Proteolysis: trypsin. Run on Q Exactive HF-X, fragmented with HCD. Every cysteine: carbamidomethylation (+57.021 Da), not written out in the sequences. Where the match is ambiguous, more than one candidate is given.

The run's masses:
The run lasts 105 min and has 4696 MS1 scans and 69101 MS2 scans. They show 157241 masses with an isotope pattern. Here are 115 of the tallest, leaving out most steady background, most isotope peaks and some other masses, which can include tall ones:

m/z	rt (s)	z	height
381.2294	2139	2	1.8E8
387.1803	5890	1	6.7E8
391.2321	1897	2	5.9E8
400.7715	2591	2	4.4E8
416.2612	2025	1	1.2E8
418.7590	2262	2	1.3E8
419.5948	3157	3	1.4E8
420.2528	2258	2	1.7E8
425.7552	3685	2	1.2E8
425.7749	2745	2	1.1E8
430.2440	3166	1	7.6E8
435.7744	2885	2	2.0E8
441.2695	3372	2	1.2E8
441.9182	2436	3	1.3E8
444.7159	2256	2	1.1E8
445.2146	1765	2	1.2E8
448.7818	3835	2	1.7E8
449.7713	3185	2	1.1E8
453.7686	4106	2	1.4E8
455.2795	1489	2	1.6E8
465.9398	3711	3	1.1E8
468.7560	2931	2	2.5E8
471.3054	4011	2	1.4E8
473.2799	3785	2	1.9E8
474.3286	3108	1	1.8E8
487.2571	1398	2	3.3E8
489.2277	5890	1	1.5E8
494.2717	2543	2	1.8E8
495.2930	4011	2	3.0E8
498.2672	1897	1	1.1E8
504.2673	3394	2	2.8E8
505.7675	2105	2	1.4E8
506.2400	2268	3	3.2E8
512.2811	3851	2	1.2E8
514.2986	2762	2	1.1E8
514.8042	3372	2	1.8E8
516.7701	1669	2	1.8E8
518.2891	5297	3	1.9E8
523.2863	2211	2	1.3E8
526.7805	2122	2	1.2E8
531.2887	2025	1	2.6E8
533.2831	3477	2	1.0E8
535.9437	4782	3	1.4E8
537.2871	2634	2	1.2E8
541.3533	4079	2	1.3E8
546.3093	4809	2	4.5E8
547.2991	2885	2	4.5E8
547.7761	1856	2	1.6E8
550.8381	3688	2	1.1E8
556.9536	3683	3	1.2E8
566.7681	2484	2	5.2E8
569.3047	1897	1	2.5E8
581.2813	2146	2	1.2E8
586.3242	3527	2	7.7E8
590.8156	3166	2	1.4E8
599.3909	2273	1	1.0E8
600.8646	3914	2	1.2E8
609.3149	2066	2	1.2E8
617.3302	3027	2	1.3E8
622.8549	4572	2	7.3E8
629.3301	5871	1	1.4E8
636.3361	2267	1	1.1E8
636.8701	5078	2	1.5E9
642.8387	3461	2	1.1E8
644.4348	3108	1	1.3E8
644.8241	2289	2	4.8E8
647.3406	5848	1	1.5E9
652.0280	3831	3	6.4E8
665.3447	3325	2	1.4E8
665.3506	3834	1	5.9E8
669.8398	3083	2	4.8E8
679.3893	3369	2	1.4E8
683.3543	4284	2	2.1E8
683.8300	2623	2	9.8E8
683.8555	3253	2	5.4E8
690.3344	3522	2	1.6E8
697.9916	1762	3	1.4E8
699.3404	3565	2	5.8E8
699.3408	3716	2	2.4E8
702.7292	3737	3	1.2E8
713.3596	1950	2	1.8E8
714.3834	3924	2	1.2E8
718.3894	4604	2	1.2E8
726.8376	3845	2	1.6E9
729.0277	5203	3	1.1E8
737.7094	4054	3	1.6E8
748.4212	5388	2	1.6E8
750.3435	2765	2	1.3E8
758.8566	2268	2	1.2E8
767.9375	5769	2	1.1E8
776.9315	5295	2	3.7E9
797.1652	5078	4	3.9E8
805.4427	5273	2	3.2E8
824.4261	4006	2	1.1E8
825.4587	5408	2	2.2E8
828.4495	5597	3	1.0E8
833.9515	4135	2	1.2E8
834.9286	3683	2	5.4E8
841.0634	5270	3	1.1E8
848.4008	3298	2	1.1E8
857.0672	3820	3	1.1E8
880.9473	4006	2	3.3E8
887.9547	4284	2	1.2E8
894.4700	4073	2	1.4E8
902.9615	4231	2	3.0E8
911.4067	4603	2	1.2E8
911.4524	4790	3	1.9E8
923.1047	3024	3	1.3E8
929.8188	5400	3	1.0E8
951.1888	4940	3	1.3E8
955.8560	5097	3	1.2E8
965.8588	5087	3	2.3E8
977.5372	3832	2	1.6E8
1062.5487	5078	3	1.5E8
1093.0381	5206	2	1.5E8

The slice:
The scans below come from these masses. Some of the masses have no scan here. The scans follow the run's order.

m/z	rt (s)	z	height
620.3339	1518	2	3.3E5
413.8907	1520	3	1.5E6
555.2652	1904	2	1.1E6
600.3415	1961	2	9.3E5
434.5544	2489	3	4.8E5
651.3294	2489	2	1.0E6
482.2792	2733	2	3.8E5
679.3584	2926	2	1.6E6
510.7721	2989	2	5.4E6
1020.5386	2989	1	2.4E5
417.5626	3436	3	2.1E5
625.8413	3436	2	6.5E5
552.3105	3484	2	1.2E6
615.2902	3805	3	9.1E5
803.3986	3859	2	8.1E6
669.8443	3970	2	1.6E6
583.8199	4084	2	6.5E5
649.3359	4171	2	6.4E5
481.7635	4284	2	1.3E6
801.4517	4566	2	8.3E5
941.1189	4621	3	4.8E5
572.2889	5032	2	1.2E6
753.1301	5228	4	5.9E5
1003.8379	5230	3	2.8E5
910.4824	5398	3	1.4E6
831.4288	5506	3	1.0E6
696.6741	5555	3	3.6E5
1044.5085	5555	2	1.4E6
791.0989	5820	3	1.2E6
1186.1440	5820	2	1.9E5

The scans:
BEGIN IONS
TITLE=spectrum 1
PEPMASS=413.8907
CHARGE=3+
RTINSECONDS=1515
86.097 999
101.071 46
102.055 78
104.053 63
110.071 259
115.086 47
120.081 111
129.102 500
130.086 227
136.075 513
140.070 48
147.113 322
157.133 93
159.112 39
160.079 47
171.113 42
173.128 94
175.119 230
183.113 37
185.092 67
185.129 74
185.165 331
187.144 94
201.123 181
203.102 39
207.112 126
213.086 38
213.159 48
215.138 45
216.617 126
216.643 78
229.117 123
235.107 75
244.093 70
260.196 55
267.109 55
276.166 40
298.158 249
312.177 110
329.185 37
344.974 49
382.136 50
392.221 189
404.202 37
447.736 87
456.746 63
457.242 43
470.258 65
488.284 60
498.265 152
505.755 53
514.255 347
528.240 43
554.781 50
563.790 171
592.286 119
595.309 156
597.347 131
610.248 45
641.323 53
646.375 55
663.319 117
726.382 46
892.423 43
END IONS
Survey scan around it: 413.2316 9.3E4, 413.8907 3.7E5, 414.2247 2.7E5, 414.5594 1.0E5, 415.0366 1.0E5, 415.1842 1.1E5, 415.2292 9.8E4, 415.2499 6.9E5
Peptide call: LVDEHEEKLK (confidence 99%)
Peak identities: [(86.097, "immonium L/I"), (102.055, "immonium E"), (110.071, "immonium H"), (129.102, "y_1-H2O"), (130.086, "y_1-NH3"), (147.113, "y_1"), (185.165, "a_2"), (213.159, "b_2"), (260.196, "y_2"), (382.136, "int(DEH)"), (392.221, "y_6²⁺"), (447.736, "y_7-H2O²⁺"), (456.746, "y_7²⁺"), (514.255, "y_8²⁺"), (554.781, "y_9-H2O²⁺"), (563.790, "y_9²⁺"), (646.375, "y_5")]

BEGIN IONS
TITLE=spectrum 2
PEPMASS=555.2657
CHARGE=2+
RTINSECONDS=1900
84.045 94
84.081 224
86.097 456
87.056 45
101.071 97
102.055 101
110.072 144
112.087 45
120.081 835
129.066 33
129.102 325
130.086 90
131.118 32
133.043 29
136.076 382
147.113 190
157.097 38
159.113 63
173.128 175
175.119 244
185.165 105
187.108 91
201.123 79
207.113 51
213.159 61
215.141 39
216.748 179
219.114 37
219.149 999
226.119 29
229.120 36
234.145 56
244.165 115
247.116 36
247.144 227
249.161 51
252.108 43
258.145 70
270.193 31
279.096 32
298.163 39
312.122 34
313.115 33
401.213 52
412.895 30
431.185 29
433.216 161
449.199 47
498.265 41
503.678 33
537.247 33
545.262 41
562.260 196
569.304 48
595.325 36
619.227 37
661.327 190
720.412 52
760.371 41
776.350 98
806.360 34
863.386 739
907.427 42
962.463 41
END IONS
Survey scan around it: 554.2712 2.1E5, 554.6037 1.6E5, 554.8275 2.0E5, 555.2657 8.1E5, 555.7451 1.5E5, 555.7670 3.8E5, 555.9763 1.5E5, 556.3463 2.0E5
Peptide call: FVSDVESGNR (confidence 99%)
Peak identities: [(84.045, "immonium E-H2O"), (87.056, "immonium N"), (102.055, "immonium E"), (112.087, "immonium R-NH3"), (120.081, "immonium F"), (159.113, "int(VS-CO)"), (175.119, "y_1"), (187.108, "int(VS)"), (201.123, "int(VE-CO)"), (219.149, "a_2"), (229.120, "int(VE)"), (247.144, "b_2"), (431.185, "b_4-H2O"), (433.216, "y_4"), (449.199, "b_4"), (562.260, "y_5"), (661.327, "y_6"), (776.350, "y_7"), (863.386, "y_8"), (962.463, "y_9")]

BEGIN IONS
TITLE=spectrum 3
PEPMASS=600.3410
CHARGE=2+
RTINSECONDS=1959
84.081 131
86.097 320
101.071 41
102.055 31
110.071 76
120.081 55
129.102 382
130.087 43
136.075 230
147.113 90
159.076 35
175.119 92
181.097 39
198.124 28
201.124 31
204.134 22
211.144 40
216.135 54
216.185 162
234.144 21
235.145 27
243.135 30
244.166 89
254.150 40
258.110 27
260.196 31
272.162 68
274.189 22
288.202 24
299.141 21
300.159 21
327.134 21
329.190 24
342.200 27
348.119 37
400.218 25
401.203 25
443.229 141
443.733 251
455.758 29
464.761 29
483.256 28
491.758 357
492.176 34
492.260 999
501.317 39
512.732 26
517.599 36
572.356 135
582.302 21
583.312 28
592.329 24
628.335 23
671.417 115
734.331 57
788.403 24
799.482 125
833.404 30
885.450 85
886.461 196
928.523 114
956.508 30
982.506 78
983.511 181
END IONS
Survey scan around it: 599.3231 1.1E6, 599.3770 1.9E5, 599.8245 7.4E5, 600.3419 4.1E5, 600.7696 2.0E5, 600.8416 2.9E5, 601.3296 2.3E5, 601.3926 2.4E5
Peptide call: unknown

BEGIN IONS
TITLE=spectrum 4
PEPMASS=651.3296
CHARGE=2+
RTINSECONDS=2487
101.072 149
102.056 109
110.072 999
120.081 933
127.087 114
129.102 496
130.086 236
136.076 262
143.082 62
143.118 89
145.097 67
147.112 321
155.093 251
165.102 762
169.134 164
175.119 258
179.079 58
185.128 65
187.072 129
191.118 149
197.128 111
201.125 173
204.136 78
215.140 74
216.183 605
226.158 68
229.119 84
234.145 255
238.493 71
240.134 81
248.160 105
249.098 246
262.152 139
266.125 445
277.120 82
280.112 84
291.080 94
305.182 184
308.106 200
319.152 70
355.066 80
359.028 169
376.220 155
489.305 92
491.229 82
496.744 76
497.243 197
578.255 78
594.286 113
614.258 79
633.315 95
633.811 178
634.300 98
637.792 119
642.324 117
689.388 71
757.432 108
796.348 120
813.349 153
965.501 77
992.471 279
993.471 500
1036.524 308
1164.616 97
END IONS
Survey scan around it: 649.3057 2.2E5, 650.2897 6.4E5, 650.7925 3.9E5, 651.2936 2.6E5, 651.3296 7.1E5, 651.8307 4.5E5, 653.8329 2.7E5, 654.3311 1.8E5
Peptide call: HQAFEAELAASK (confidence 99%)
Peak identities: [(101.072, "immonium Q"), (102.056, "immonium E"), (110.072, "immonium H"), (120.081, "immonium F"), (129.102, "y_1-H2O"), (130.086, "y_1-NH3"), (147.112, "y_1"), (234.145, "y_2"), (249.098, "b_2-NH3"), (266.125, "b_2"), (305.182, "y_3"), (319.152, "b_3-H2O"), (376.220, "y_4"), (489.305, "y_5"), (642.324, "precursor-H2O²⁺"), (689.388, "y_7"), (813.349, "b_7"), (965.501, "y_9"), (1036.524, "y_10")]

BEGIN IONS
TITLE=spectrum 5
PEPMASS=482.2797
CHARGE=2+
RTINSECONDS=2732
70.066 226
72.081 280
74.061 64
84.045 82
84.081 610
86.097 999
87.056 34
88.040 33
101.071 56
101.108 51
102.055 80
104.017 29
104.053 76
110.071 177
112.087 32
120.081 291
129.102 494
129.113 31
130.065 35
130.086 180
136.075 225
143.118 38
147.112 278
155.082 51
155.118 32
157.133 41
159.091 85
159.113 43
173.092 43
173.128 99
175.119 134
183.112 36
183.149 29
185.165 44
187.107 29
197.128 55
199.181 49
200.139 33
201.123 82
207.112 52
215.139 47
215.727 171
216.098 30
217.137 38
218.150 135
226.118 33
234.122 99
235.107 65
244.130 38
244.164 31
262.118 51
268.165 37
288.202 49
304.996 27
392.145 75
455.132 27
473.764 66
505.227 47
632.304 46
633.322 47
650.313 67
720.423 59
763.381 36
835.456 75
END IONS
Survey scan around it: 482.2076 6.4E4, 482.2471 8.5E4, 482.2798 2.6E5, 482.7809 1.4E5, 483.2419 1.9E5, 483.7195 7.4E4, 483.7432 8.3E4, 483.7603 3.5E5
Peptide call: KDFLEALK (confidence 30%); KDFLELAK (confidence 15%)
Peak identities (best match): [(84.045, "immonium E-H2O"), (84.081, "immonium K-NH3"), (86.097, "immonium L/I"), (88.040, "immonium D"), (101.108, "a_1"), (102.055, "immonium E"), (120.081, "immonium F"), (129.102, "y_1-H2O"), (130.086, "y_1-NH3"), (147.112, "y_1"), (226.118, "b_2-H2O"), (244.130, "b_2"), (473.764, "precursor-NH3²⁺"), (505.227, "int(DFLE)"), (633.322, "b_5"), (720.423, "y_6"), (835.456, "y_7")]

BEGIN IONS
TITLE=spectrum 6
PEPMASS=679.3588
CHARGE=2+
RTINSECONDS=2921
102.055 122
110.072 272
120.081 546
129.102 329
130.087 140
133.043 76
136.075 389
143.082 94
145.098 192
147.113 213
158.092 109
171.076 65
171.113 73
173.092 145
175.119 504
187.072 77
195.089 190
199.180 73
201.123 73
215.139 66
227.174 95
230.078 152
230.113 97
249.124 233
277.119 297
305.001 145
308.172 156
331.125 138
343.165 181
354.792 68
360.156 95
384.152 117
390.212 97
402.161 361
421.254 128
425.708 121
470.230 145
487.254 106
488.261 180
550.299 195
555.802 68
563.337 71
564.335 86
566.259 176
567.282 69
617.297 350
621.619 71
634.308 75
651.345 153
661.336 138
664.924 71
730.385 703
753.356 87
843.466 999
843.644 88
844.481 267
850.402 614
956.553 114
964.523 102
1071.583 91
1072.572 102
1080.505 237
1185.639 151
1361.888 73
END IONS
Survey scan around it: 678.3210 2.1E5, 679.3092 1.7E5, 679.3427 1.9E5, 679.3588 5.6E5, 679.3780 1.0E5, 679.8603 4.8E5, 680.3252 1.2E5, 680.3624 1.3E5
Peptide call: ATNDILLEQNAR (confidence 99%)
Peak identities: [(102.055, "immonium E"), (145.098, "a_2"), (158.092, "y_1-NH3"), (173.092, "b_2"), (175.119, "y_1"), (331.125, "int(TND)"), (384.152, "b_4-H2O"), (402.161, "b_4"), (488.261, "y_4"), (617.297, "y_5"), (730.385, "y_6"), (843.466, "y_7"), (956.553, "y_8"), (1071.583, "y_9"), (1185.639, "y_10")]

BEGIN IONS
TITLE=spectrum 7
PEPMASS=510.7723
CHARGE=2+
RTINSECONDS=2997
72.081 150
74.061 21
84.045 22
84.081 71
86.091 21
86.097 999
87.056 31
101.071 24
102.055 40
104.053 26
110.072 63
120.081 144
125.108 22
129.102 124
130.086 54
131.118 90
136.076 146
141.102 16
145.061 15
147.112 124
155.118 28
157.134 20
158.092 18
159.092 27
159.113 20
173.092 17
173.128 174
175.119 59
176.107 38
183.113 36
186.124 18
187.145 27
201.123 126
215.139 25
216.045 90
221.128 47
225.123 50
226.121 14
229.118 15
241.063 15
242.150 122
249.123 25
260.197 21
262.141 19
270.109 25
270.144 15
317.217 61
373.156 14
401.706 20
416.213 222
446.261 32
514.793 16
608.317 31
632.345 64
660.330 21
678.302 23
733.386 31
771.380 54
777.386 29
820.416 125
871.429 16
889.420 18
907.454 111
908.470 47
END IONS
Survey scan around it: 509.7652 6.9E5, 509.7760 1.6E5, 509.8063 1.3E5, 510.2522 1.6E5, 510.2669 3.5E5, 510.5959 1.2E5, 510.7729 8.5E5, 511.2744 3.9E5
Peptide call: LSSTWEGIK (confidence 99%)
Peak identities: [(74.061, "immonium T"), (84.045, "immonium E-H2O"), (84.081, "immonium K-NH3"), (86.097, "immonium L/I"), (102.055, "immonium E"), (129.102, "y_1-H2O"), (130.086, "y_1-NH3"), (147.112, "y_1"), (159.092, "immonium W"), (173.128, "a_2"), (183.113, "b_2-H2O"), (201.123, "b_2"), (260.197, "y_2"), (270.144, "b_3-H2O"), (317.217, "y_3"), (401.706, "y_7-H2O²⁺"), (446.261, "y_4"), (632.345, "y_5"), (733.386, "y_6"), (820.416, "y_7"), (907.454, "y_8")]

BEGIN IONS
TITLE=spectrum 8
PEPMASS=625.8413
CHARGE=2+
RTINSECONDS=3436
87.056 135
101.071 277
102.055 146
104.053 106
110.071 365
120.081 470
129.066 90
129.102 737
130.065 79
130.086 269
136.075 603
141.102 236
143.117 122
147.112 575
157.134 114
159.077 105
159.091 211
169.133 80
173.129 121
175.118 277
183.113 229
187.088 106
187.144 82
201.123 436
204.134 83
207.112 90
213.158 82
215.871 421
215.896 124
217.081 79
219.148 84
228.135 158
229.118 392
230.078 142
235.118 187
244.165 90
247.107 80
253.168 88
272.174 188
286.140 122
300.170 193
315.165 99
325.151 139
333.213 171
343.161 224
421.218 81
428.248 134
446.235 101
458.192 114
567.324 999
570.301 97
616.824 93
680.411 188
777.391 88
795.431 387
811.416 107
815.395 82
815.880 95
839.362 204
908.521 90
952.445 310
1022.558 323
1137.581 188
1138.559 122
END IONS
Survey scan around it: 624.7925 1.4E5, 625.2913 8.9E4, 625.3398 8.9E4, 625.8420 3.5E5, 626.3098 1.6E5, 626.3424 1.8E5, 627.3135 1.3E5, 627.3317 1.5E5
Peptide call: LDGGLDIPHSVK (confidence 99%)
Peak identities: [(110.071, "immonium H"), (129.102, "y_1-H2O"), (130.086, "y_1-NH3"), (147.112, "y_1"), (201.123, "a_2"), (228.135, "int(GGL)"), (229.118, "b_2"), (230.078, "int(DGG)"), (286.140, "b_3"), (315.165, "a_4"), (325.151, "b_4-H2O"), (333.213, "y_3"), (343.161, "b_4"), (421.218, "int(PHSV)"), (567.324, "y_5"), (680.411, "y_6"), (795.431, "y_7"), (908.521, "y_8"), (1022.558, "y_10"), (1137.581, "y_11")]

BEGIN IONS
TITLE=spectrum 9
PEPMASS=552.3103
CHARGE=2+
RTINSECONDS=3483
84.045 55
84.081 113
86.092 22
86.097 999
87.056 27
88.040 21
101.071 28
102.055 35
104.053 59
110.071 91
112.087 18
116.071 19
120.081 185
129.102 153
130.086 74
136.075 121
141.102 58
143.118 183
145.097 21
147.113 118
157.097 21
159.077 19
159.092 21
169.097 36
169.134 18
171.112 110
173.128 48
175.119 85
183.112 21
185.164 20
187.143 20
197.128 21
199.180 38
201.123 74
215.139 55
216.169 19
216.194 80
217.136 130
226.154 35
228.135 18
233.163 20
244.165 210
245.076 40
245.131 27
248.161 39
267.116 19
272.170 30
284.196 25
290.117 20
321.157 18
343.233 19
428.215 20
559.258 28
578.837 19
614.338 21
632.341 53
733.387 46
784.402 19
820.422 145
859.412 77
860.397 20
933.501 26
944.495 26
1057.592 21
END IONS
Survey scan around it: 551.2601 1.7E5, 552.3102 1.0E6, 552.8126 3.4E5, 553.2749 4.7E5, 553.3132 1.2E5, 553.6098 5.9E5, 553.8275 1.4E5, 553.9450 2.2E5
Peptide call: GLISTGMTVPK (confidence 99%)
Peak identities: [(84.081, "immonium K-NH3"), (86.097, "immonium L/I"), (104.053, "immonium M"), (129.102, "y_1-H2O"), (130.086, "y_1-NH3"), (143.118, "a_2"), (147.113, "y_1"), (159.077, "int(TG)"), (169.134, "int(VP-CO)"), (171.112, "b_2"), (173.128, "int(IS-CO)"), (183.112, "int(IS-H2O)"), (197.128, "int(VP)"), (201.123, "int(IS)"), (226.154, "y_2-H2O"), (244.165, "y_2"), (284.196, "b_3"), (290.117, "int(TGM)"), (343.233, "y_3"), (632.341, "y_6"), (733.387, "y_7"), (820.422, "y_8"), (933.501, "y_9")]

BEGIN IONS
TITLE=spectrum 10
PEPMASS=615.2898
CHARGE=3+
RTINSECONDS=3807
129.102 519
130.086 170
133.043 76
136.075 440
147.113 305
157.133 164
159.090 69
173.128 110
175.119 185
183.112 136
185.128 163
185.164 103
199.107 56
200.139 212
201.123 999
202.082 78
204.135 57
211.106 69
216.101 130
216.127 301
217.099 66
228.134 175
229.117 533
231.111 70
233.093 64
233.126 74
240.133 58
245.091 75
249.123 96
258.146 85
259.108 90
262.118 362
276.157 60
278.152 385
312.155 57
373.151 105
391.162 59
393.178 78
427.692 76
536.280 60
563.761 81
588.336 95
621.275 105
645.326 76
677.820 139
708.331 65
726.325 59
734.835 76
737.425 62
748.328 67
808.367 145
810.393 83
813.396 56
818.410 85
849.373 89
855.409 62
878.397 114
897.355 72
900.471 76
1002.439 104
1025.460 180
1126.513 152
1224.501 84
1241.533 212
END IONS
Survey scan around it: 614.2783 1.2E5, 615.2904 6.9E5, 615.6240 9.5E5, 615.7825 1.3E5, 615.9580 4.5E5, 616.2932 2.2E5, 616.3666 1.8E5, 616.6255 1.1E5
Peptide call: no confident match

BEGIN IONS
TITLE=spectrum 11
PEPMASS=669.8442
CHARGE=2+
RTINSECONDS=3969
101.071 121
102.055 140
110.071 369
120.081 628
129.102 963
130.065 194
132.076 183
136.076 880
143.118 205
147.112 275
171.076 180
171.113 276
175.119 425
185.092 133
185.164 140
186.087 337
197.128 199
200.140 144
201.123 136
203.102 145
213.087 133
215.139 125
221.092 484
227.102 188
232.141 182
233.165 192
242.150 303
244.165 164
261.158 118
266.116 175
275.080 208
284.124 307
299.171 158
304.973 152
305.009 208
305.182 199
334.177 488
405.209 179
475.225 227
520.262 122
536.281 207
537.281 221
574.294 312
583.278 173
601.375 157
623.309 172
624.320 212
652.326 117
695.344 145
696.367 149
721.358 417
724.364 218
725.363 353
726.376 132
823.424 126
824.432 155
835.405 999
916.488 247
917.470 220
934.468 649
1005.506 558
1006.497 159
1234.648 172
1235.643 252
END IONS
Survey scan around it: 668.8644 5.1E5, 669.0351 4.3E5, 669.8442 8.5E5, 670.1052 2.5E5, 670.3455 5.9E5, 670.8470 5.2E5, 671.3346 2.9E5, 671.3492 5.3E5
Peptide call: YGLAVNFVNEGR (confidence 99%)
Peak identities: [(102.055, "immonium E"), (120.081, "immonium F"), (136.076, "immonium Y"), (175.119, "y_1"), (221.092, "b_2"), (232.141, "y_2"), (242.150, "int(GLA)"), (334.177, "b_3"), (405.209, "b_4"), (475.225, "y_4"), (574.294, "y_5"), (721.358, "y_6"), (835.405, "y_7"), (934.468, "y_8"), (1005.506, "y_9")]

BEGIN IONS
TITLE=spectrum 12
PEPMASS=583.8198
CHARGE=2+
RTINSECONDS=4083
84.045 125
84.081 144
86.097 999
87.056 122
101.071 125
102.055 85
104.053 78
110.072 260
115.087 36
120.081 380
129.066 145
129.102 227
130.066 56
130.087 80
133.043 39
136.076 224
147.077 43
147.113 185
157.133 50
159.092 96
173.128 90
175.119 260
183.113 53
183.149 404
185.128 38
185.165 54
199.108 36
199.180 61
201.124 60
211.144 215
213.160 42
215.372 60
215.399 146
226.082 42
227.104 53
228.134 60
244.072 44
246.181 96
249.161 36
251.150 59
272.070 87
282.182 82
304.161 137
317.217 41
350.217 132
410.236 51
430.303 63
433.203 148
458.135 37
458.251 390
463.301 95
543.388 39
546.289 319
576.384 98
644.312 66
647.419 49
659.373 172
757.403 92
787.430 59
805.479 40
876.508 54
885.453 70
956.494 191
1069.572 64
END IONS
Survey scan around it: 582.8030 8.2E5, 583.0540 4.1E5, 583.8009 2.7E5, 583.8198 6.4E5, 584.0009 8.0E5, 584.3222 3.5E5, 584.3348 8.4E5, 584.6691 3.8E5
Peptide call: PLAQLADPWR (confidence 99%)
Peak identities: [(84.045, "immonium Q-NH3"), (86.097, "immonium L/I"), (101.071, "immonium Q"), (159.092, "immonium W"), (175.119, "y_1"), (183.149, "a_2"), (211.144, "b_2"), (282.182, "b_3"), (410.236, "b_4"), (458.251, "y_3"), (644.312, "y_5"), (757.403, "y_6"), (885.453, "y_7"), (956.494, "y_8"), (1069.572, "y_9")]
Probable co-eluting peptide: VLHIIATTNQLIEER [z=3] - b_2 213.160, y_2 304.161, b_3 350.217, y_3 433.203, b_4 463.301, y_4 546.289, b_5 576.384, b_6 647.419, y_5 659.373, y_6 787.430

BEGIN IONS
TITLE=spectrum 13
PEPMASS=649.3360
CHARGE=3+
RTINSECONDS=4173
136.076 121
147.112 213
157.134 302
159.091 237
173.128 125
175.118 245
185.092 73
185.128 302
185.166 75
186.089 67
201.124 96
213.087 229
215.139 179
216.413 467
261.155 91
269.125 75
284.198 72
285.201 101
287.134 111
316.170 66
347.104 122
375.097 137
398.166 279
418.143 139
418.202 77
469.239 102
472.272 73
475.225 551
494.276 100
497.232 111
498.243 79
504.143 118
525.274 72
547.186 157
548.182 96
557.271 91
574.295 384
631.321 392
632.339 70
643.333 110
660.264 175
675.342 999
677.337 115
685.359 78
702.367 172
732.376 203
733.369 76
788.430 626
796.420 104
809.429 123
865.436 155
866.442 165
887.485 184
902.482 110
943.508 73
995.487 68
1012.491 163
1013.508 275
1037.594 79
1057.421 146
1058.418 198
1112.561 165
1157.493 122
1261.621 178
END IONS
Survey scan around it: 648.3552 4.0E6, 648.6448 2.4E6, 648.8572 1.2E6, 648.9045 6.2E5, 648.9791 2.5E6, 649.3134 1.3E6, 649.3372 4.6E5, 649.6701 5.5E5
Peptide call: KWQELPDFGITHYGVR (confidence 80%)
Peak identities: [(136.076, "immonium Y"), (159.091, "immonium W"), (175.118, "y_1"), (316.170, "y_5²⁺"), (494.276, "y_4"), (525.274, "y_9²⁺"), (631.321, "y_5"), (643.333, "precursor-H2O³⁺"), (685.359, "b_5"), (732.376, "y_6"), (902.482, "y_8"), (1261.621, "y_11")]

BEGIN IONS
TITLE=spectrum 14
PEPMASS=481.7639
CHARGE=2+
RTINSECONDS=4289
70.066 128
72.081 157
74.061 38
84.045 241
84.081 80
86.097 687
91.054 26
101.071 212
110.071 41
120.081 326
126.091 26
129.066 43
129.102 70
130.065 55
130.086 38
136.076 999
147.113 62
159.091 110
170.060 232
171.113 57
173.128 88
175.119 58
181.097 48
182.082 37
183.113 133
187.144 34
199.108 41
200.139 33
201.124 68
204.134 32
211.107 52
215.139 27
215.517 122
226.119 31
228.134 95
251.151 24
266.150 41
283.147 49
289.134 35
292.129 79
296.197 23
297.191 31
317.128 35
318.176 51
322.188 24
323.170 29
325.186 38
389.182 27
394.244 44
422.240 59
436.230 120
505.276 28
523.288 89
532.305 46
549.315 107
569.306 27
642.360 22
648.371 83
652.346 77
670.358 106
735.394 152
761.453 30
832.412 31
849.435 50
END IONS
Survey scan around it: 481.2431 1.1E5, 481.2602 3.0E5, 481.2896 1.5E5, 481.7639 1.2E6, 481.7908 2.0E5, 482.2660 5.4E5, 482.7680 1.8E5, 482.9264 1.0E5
Peptide call: LNWINFR (confidence 99%)
Peak identities: [(86.097, "immonium L/I"), (120.081, "immonium F"), (159.091, "immonium W"), (175.119, "y_1"), (200.139, "a_2"), (211.107, "b_2-NH3"), (228.134, "b_2"), (322.188, "y_2"), (436.230, "y_3"), (549.315, "y_4"), (735.394, "y_5"), (832.412, "y_6-NH3"), (849.435, "y_6")]

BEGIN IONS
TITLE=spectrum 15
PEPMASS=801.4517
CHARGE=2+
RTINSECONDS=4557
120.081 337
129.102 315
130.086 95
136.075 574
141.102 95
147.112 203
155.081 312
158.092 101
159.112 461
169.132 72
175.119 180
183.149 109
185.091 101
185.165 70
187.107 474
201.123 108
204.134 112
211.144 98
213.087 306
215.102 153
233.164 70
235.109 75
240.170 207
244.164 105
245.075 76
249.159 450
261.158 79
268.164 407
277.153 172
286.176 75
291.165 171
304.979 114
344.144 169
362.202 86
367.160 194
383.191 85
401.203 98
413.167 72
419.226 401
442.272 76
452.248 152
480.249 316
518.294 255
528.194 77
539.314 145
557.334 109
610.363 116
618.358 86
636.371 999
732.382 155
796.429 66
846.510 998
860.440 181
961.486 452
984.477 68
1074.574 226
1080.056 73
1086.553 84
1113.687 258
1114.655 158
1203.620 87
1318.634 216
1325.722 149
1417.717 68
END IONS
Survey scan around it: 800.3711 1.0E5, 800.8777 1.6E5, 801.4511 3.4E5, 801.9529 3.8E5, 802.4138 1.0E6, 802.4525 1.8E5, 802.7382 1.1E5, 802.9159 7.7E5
Peptide call: YLPDPGIPIPPPTPK (confidence 99%)
Peak identities: [(129.102, "y_1-H2O"), (130.086, "y_1-NH3"), (136.075, "immonium Y"), (147.112, "y_1"), (244.164, "y_2"), (249.159, "a_2"), (268.164, "int(PGI)"), (277.153, "b_2"), (367.160, "int(PDPG)"), (383.191, "int(DPGI)"), (442.272, "y_4"), (539.314, "y_5"), (557.334, "y_11²⁺"), (618.358, "y_6-H2O"), (636.371, "y_6"), (846.510, "y_8"), (1113.687, "y_11"), (1325.722, "y_13")]

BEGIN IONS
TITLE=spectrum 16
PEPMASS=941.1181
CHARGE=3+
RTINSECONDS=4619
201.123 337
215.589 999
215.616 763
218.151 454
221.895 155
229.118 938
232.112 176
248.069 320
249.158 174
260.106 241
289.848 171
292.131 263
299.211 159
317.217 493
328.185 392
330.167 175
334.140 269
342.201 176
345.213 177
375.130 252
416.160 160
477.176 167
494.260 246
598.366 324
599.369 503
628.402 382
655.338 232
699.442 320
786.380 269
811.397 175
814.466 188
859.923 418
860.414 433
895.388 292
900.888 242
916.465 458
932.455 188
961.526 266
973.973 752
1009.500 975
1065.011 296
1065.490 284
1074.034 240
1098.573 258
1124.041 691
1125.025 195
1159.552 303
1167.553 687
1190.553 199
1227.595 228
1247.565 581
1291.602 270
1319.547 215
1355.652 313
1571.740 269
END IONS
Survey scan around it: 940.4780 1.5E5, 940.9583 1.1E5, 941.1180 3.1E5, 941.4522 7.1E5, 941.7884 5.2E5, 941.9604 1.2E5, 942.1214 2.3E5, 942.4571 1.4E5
Peptide call: IDVCSTQADLFSEQEHFDAPTIVAK (confidence 99%)
Peak identities: [(201.123, "a_2"), (218.151, "y_2"), (229.118, "b_2"), (232.112, "int(VC-CO)"), (248.069, "int(CS)"), (260.106, "int(VC)"), (317.217, "y_3"), (328.185, "b_3"), (334.140, "int(FDA)"), (375.130, "int(DVC)"), (477.176, "int(CSTQ)"), (628.402, "y_6"), (699.442, "y_7"), (786.380, "y_14²⁺"), (814.466, "y_8"), (859.923, "y_15²⁺"), (916.465, "y_16²⁺"), (961.526, "y_9"), (973.973, "y_17²⁺"), (1009.500, "y_18²⁺"), (1065.011, "y_19-NH3²⁺"), (1098.573, "y_10"), (1124.041, "y_20²⁺"), (1167.553, "y_21²⁺"), (1247.565, "y_22²⁺"), (1571.740, "y_14")]

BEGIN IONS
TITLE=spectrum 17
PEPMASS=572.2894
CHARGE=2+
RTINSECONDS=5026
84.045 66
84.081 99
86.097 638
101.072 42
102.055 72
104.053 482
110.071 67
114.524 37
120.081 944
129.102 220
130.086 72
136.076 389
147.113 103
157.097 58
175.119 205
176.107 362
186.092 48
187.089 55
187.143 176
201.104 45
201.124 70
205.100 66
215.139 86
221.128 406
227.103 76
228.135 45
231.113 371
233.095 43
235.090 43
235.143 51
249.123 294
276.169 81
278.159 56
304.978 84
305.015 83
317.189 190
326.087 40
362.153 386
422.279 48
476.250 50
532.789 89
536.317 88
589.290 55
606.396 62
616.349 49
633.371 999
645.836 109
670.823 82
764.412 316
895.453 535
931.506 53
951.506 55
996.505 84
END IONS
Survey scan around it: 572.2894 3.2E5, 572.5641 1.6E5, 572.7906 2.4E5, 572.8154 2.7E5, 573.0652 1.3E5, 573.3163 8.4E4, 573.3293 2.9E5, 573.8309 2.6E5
Peptide call: FTMMPFTLR (confidence 99%)
Peak identities: [(86.097, "immonium L/I"), (104.053, "immonium M"), (120.081, "immonium F"), (175.119, "y_1"), (187.143, "int(TL-CO)"), (205.100, "int(TM-CO)"), (215.139, "int(TL)"), (221.128, "a_2"), (231.113, "b_2-H2O"), (233.095, "int(TM)"), (249.123, "b_2"), (317.189, "y_5²⁺"), (362.153, "b_3-H2O"), (536.317, "y_4"), (616.349, "y_5-NH3"), (633.371, "y_5"), (764.412, "y_6"), (895.453, "y_7"), (996.505, "y_8")]

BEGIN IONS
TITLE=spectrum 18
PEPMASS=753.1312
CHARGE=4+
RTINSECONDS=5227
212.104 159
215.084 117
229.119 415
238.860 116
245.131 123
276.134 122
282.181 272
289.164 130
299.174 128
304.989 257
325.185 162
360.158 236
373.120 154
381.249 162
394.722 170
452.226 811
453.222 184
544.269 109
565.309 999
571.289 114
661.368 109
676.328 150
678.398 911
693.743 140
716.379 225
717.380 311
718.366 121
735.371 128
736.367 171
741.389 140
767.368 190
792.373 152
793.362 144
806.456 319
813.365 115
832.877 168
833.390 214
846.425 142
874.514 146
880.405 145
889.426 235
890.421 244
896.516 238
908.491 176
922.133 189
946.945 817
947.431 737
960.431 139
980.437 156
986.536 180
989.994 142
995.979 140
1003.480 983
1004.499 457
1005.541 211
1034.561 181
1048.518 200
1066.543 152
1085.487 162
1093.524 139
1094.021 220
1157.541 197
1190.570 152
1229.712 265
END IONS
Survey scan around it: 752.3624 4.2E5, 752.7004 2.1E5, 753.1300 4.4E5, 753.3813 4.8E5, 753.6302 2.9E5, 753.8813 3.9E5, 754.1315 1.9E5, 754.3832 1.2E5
Peptide call: DLMLMSHLQENIQHSDIPTQILYNR (confidence 90%)
Peak identities: [(229.119, "b_2"), (245.131, "int(LM)"), (289.164, "y_2"), (360.158, "b_3"), (452.226, "y_3"), (565.309, "y_4"), (661.368, "y_5-NH3"), (678.398, "y_5"), (806.456, "y_6"), (846.425, "y_21³⁺"), (889.426, "b_15²⁺"), (946.945, "b_16²⁺"), (986.536, "y_8-H2O"), (1003.480, "b_17²⁺"), (1093.524, "b_19-H2O²⁺"), (1094.021, "b_19-NH3²⁺"), (1157.541, "b_20-H2O²⁺")]

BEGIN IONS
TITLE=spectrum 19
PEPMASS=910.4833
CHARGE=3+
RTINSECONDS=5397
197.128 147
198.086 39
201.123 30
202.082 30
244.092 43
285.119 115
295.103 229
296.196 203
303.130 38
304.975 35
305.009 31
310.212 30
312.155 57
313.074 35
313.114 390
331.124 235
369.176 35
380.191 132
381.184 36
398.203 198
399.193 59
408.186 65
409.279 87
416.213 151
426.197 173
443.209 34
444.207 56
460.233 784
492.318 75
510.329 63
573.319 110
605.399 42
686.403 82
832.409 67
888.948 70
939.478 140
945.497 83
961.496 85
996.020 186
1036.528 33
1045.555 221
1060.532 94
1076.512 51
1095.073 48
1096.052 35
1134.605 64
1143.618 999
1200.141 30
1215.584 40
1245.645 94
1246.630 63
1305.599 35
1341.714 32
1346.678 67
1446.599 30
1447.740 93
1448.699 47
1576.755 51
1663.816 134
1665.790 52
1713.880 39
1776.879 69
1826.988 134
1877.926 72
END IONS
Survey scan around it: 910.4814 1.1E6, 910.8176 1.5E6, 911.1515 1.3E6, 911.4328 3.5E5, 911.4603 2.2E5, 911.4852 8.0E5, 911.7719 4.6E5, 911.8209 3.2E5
Peptide call: EGGSIPVVLTLSETTGKDCVLLPMGR (confidence 99%)
Peak identities: [(197.128, "int(PV)"), (201.123, "int(SI)"), (202.082, "int(GGS)"), (244.092, "b_3"), (296.196, "int(PVV)"), (303.130, "a_4"), (310.212, "int(IPV)"), (313.114, "b_4-H2O"), (331.124, "b_4"), (409.279, "int(IPVV)"), (416.213, "a_5"), (426.197, "b_5-H2O"), (443.209, "y_4-NH3"), (444.207, "b_5"), (460.233, "y_4"), (510.329, "int(PVVLT)"), (573.319, "y_5"), (686.403, "y_6"), (832.409, "y_15²⁺"), (888.948, "y_16²⁺"), (939.478, "y_17²⁺"), (945.497, "y_8"), (996.020, "y_18²⁺"), (1036.528, "y_19-H2O²⁺"), (1045.555, "y_19²⁺"), (1060.532, "y_9"), (1095.073, "y_20²⁺"), (1134.605, "y_21-H2O²⁺"), (1143.618, "y_21²⁺"), (1200.141, "y_22²⁺"), (1245.645, "y_11"), (1346.678, "y_12"), (1447.740, "y_13"), (1576.755, "y_14"), (1663.816, "y_15"), (1776.879, "y_16"), (1877.926, "y_17")]

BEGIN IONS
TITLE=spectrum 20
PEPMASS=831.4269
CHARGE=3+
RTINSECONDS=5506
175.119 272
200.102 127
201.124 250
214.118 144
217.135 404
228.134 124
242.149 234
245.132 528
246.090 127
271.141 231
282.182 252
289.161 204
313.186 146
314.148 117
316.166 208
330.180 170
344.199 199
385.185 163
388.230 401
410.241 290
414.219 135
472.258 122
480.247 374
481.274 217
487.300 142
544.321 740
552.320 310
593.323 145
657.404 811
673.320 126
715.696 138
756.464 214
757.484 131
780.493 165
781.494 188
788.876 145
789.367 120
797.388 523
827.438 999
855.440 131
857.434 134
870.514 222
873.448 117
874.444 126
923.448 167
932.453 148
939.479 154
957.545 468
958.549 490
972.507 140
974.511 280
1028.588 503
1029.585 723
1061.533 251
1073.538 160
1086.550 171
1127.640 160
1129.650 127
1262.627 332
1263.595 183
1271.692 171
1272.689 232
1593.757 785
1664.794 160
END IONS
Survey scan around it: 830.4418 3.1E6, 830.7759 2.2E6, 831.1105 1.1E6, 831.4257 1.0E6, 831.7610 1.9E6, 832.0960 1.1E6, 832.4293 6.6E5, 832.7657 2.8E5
Peptide call: ISFPAIQAAPSFSNSFPHIFGEK (confidence 90%)
Peak identities: [(201.124, "b_2"), (271.141, "int(QAA)"), (282.182, "int(PAI)"), (313.186, "int(AIQ)"), (316.166, "int(FPA)"), (330.180, "b_3-H2O"), (410.241, "int(PAIQ)"), (414.219, "y_7²⁺"), (480.247, "y_4"), (481.274, "int(PAIQA)"), (593.323, "y_5"), (715.696, "y_20³⁺"), (788.876, "y_14-NH3²⁺"), (797.388, "y_14²⁺"), (827.438, "y_7"), (923.448, "y_17-H2O²⁺"), (932.453, "y_17²⁺"), (974.511, "y_8"), (1061.533, "y_9"), (1262.627, "y_11"), (1593.757, "y_14"), (1664.794, "y_15")]

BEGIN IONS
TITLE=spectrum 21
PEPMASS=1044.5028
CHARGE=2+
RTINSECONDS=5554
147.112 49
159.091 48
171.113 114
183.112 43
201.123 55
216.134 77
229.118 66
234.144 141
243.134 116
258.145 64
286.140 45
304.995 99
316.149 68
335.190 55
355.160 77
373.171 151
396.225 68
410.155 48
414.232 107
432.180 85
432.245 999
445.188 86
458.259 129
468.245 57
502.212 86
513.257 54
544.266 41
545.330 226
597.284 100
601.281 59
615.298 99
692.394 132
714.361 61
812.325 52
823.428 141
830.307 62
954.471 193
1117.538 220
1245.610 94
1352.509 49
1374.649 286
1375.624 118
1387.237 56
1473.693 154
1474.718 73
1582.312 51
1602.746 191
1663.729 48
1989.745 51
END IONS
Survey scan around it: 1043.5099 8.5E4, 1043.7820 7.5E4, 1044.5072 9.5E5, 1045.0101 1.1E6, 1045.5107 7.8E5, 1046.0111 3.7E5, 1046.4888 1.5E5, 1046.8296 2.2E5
Peptide call: GLSDLEVEQYMMFLPTSK (confidence 99%)
Peak identities: [(147.112, "y_1"), (171.113, "b_2"), (183.112, "int(LS-H2O)"), (201.123, "int(LS)"), (216.134, "y_2-H2O"), (229.118, "int(DL)"), (234.144, "y_2"), (243.134, "int(LE)"), (258.145, "b_3"), (286.140, "int(PTS)"), (316.149, "int(LSD)"), (335.190, "y_3"), (355.160, "b_4-H2O"), (373.171, "b_4"), (410.155, "int(MMF)"), (414.232, "y_4-H2O"), (432.245, "y_4"), (468.245, "b_5-H2O"), (545.330, "y_5"), (597.284, "b_6-H2O"), (615.298, "b_6"), (692.394, "y_6"), (714.361, "b_7"), (823.428, "y_7"), (954.471, "y_8"), (1117.538, "y_9"), (1245.610, "y_10"), (1374.649, "y_11"), (1473.693, "y_12"), (1602.746, "y_13")]

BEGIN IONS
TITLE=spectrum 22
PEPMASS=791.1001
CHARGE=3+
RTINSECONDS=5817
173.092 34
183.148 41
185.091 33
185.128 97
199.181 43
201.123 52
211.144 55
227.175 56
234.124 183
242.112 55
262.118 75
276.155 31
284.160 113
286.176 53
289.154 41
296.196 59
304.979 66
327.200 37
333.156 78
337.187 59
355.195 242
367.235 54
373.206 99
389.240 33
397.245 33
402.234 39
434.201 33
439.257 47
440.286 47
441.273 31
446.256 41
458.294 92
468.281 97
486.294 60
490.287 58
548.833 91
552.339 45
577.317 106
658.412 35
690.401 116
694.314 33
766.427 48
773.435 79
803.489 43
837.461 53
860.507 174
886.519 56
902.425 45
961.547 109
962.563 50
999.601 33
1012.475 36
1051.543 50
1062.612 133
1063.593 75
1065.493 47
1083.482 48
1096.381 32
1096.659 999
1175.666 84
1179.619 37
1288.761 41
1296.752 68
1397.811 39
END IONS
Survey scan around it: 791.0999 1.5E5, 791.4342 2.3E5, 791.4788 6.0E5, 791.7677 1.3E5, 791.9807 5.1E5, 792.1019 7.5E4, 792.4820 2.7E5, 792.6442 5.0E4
Peptide call: NFATNTLGTYLLTTGLISTLEK (confidence 50%); NFATNTLGTYILTTGLISTLEK (confidence 50%)
Peak identities (best match): [(234.124, "a_2"), (262.118, "b_2"), (276.155, "y_2"), (333.156, "b_3"), (337.187, "y_6-NH3²⁺"), (373.206, "int(TLGT)"), (389.240, "y_3"), (434.201, "b_4"), (490.287, "y_4"), (577.317, "y_5"), (690.401, "y_6"), (803.489, "y_7"), (860.507, "y_8"), (902.425, "b_9-H2O"), (961.547, "y_9"), (1062.612, "y_10"), (1065.493, "b_10-H2O"), (1175.666, "y_11"), (1288.761, "y_12")]

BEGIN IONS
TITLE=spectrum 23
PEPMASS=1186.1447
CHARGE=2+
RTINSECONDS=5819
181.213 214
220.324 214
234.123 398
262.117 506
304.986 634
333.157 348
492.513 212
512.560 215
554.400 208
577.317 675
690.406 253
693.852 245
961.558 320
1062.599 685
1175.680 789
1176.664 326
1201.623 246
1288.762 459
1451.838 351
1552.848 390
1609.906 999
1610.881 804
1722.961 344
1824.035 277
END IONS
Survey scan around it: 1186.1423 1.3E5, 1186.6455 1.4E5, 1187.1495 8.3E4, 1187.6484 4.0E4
Peptide call: NFATNTLGTYLLTTGLISTLEK (confidence 50%); NFATNTLGTYILTTGLISTLEK (confidence 50%)
Peak identities (best match): [(234.123, "a_2"), (262.117, "b_2"), (333.157, "b_3"), (577.317, "y_5"), (690.406, "y_6"), (961.558, "y_9"), (1062.599, "y_10"), (1175.680, "y_11"), (1288.762, "y_12"), (1451.838, "y_13"), (1609.906, "y_15"), (1722.961, "y_16"), (1824.035, "y_17")]

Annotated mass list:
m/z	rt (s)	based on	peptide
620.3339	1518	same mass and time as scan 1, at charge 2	LVDEHEEKLK
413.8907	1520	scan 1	LVDEHEEKLK
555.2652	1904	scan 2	FVSDVESGNR
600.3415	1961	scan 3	unknown
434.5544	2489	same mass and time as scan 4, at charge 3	HQAFEAELAASK
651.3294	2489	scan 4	HQAFEAELAASK
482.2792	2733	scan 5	KDFLEALK (only a guess)
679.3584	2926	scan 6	ATNDILLEQNAR
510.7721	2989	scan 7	LSSTWEGIK
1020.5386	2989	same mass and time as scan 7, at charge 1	LSSTWEGIK
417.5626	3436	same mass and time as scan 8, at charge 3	LDGGLDIPHSVK
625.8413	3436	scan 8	LDGGLDIPHSVK
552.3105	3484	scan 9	GLISTGMTVPK
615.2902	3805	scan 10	unknown
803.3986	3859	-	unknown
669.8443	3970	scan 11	YGLAVNFVNEGR
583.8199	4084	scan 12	PLAQLADPWR
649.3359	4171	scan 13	KWQELPDFGITHYGVR (uncertain)
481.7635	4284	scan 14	LNWINFR
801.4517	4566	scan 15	YLPDPGIPIPPPTPK
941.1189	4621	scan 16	IDVCSTQADLFSEQEHFDAPTIVAK
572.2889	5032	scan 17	FTMMPFTLR
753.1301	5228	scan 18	DLMLMSHLQENIQHSDIPTQILYNR
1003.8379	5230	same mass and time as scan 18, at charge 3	DLMLMSHLQENIQHSDIPTQILYNR
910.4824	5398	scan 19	EGGSIPVVLTLSETTGKDCVLLPMGR
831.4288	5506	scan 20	ISFPAIQAAPSFSNSFPHIFGEK
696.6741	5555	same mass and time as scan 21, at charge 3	GLSDLEVEQYMMFLPTSK
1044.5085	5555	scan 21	GLSDLEVEQYMMFLPTSK
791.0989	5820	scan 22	NFATNTLGTYLLTTGLISTLEK (I or L uncertain)
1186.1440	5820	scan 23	NFATNTLGTYLLTTGLISTLEK (I or L uncertain)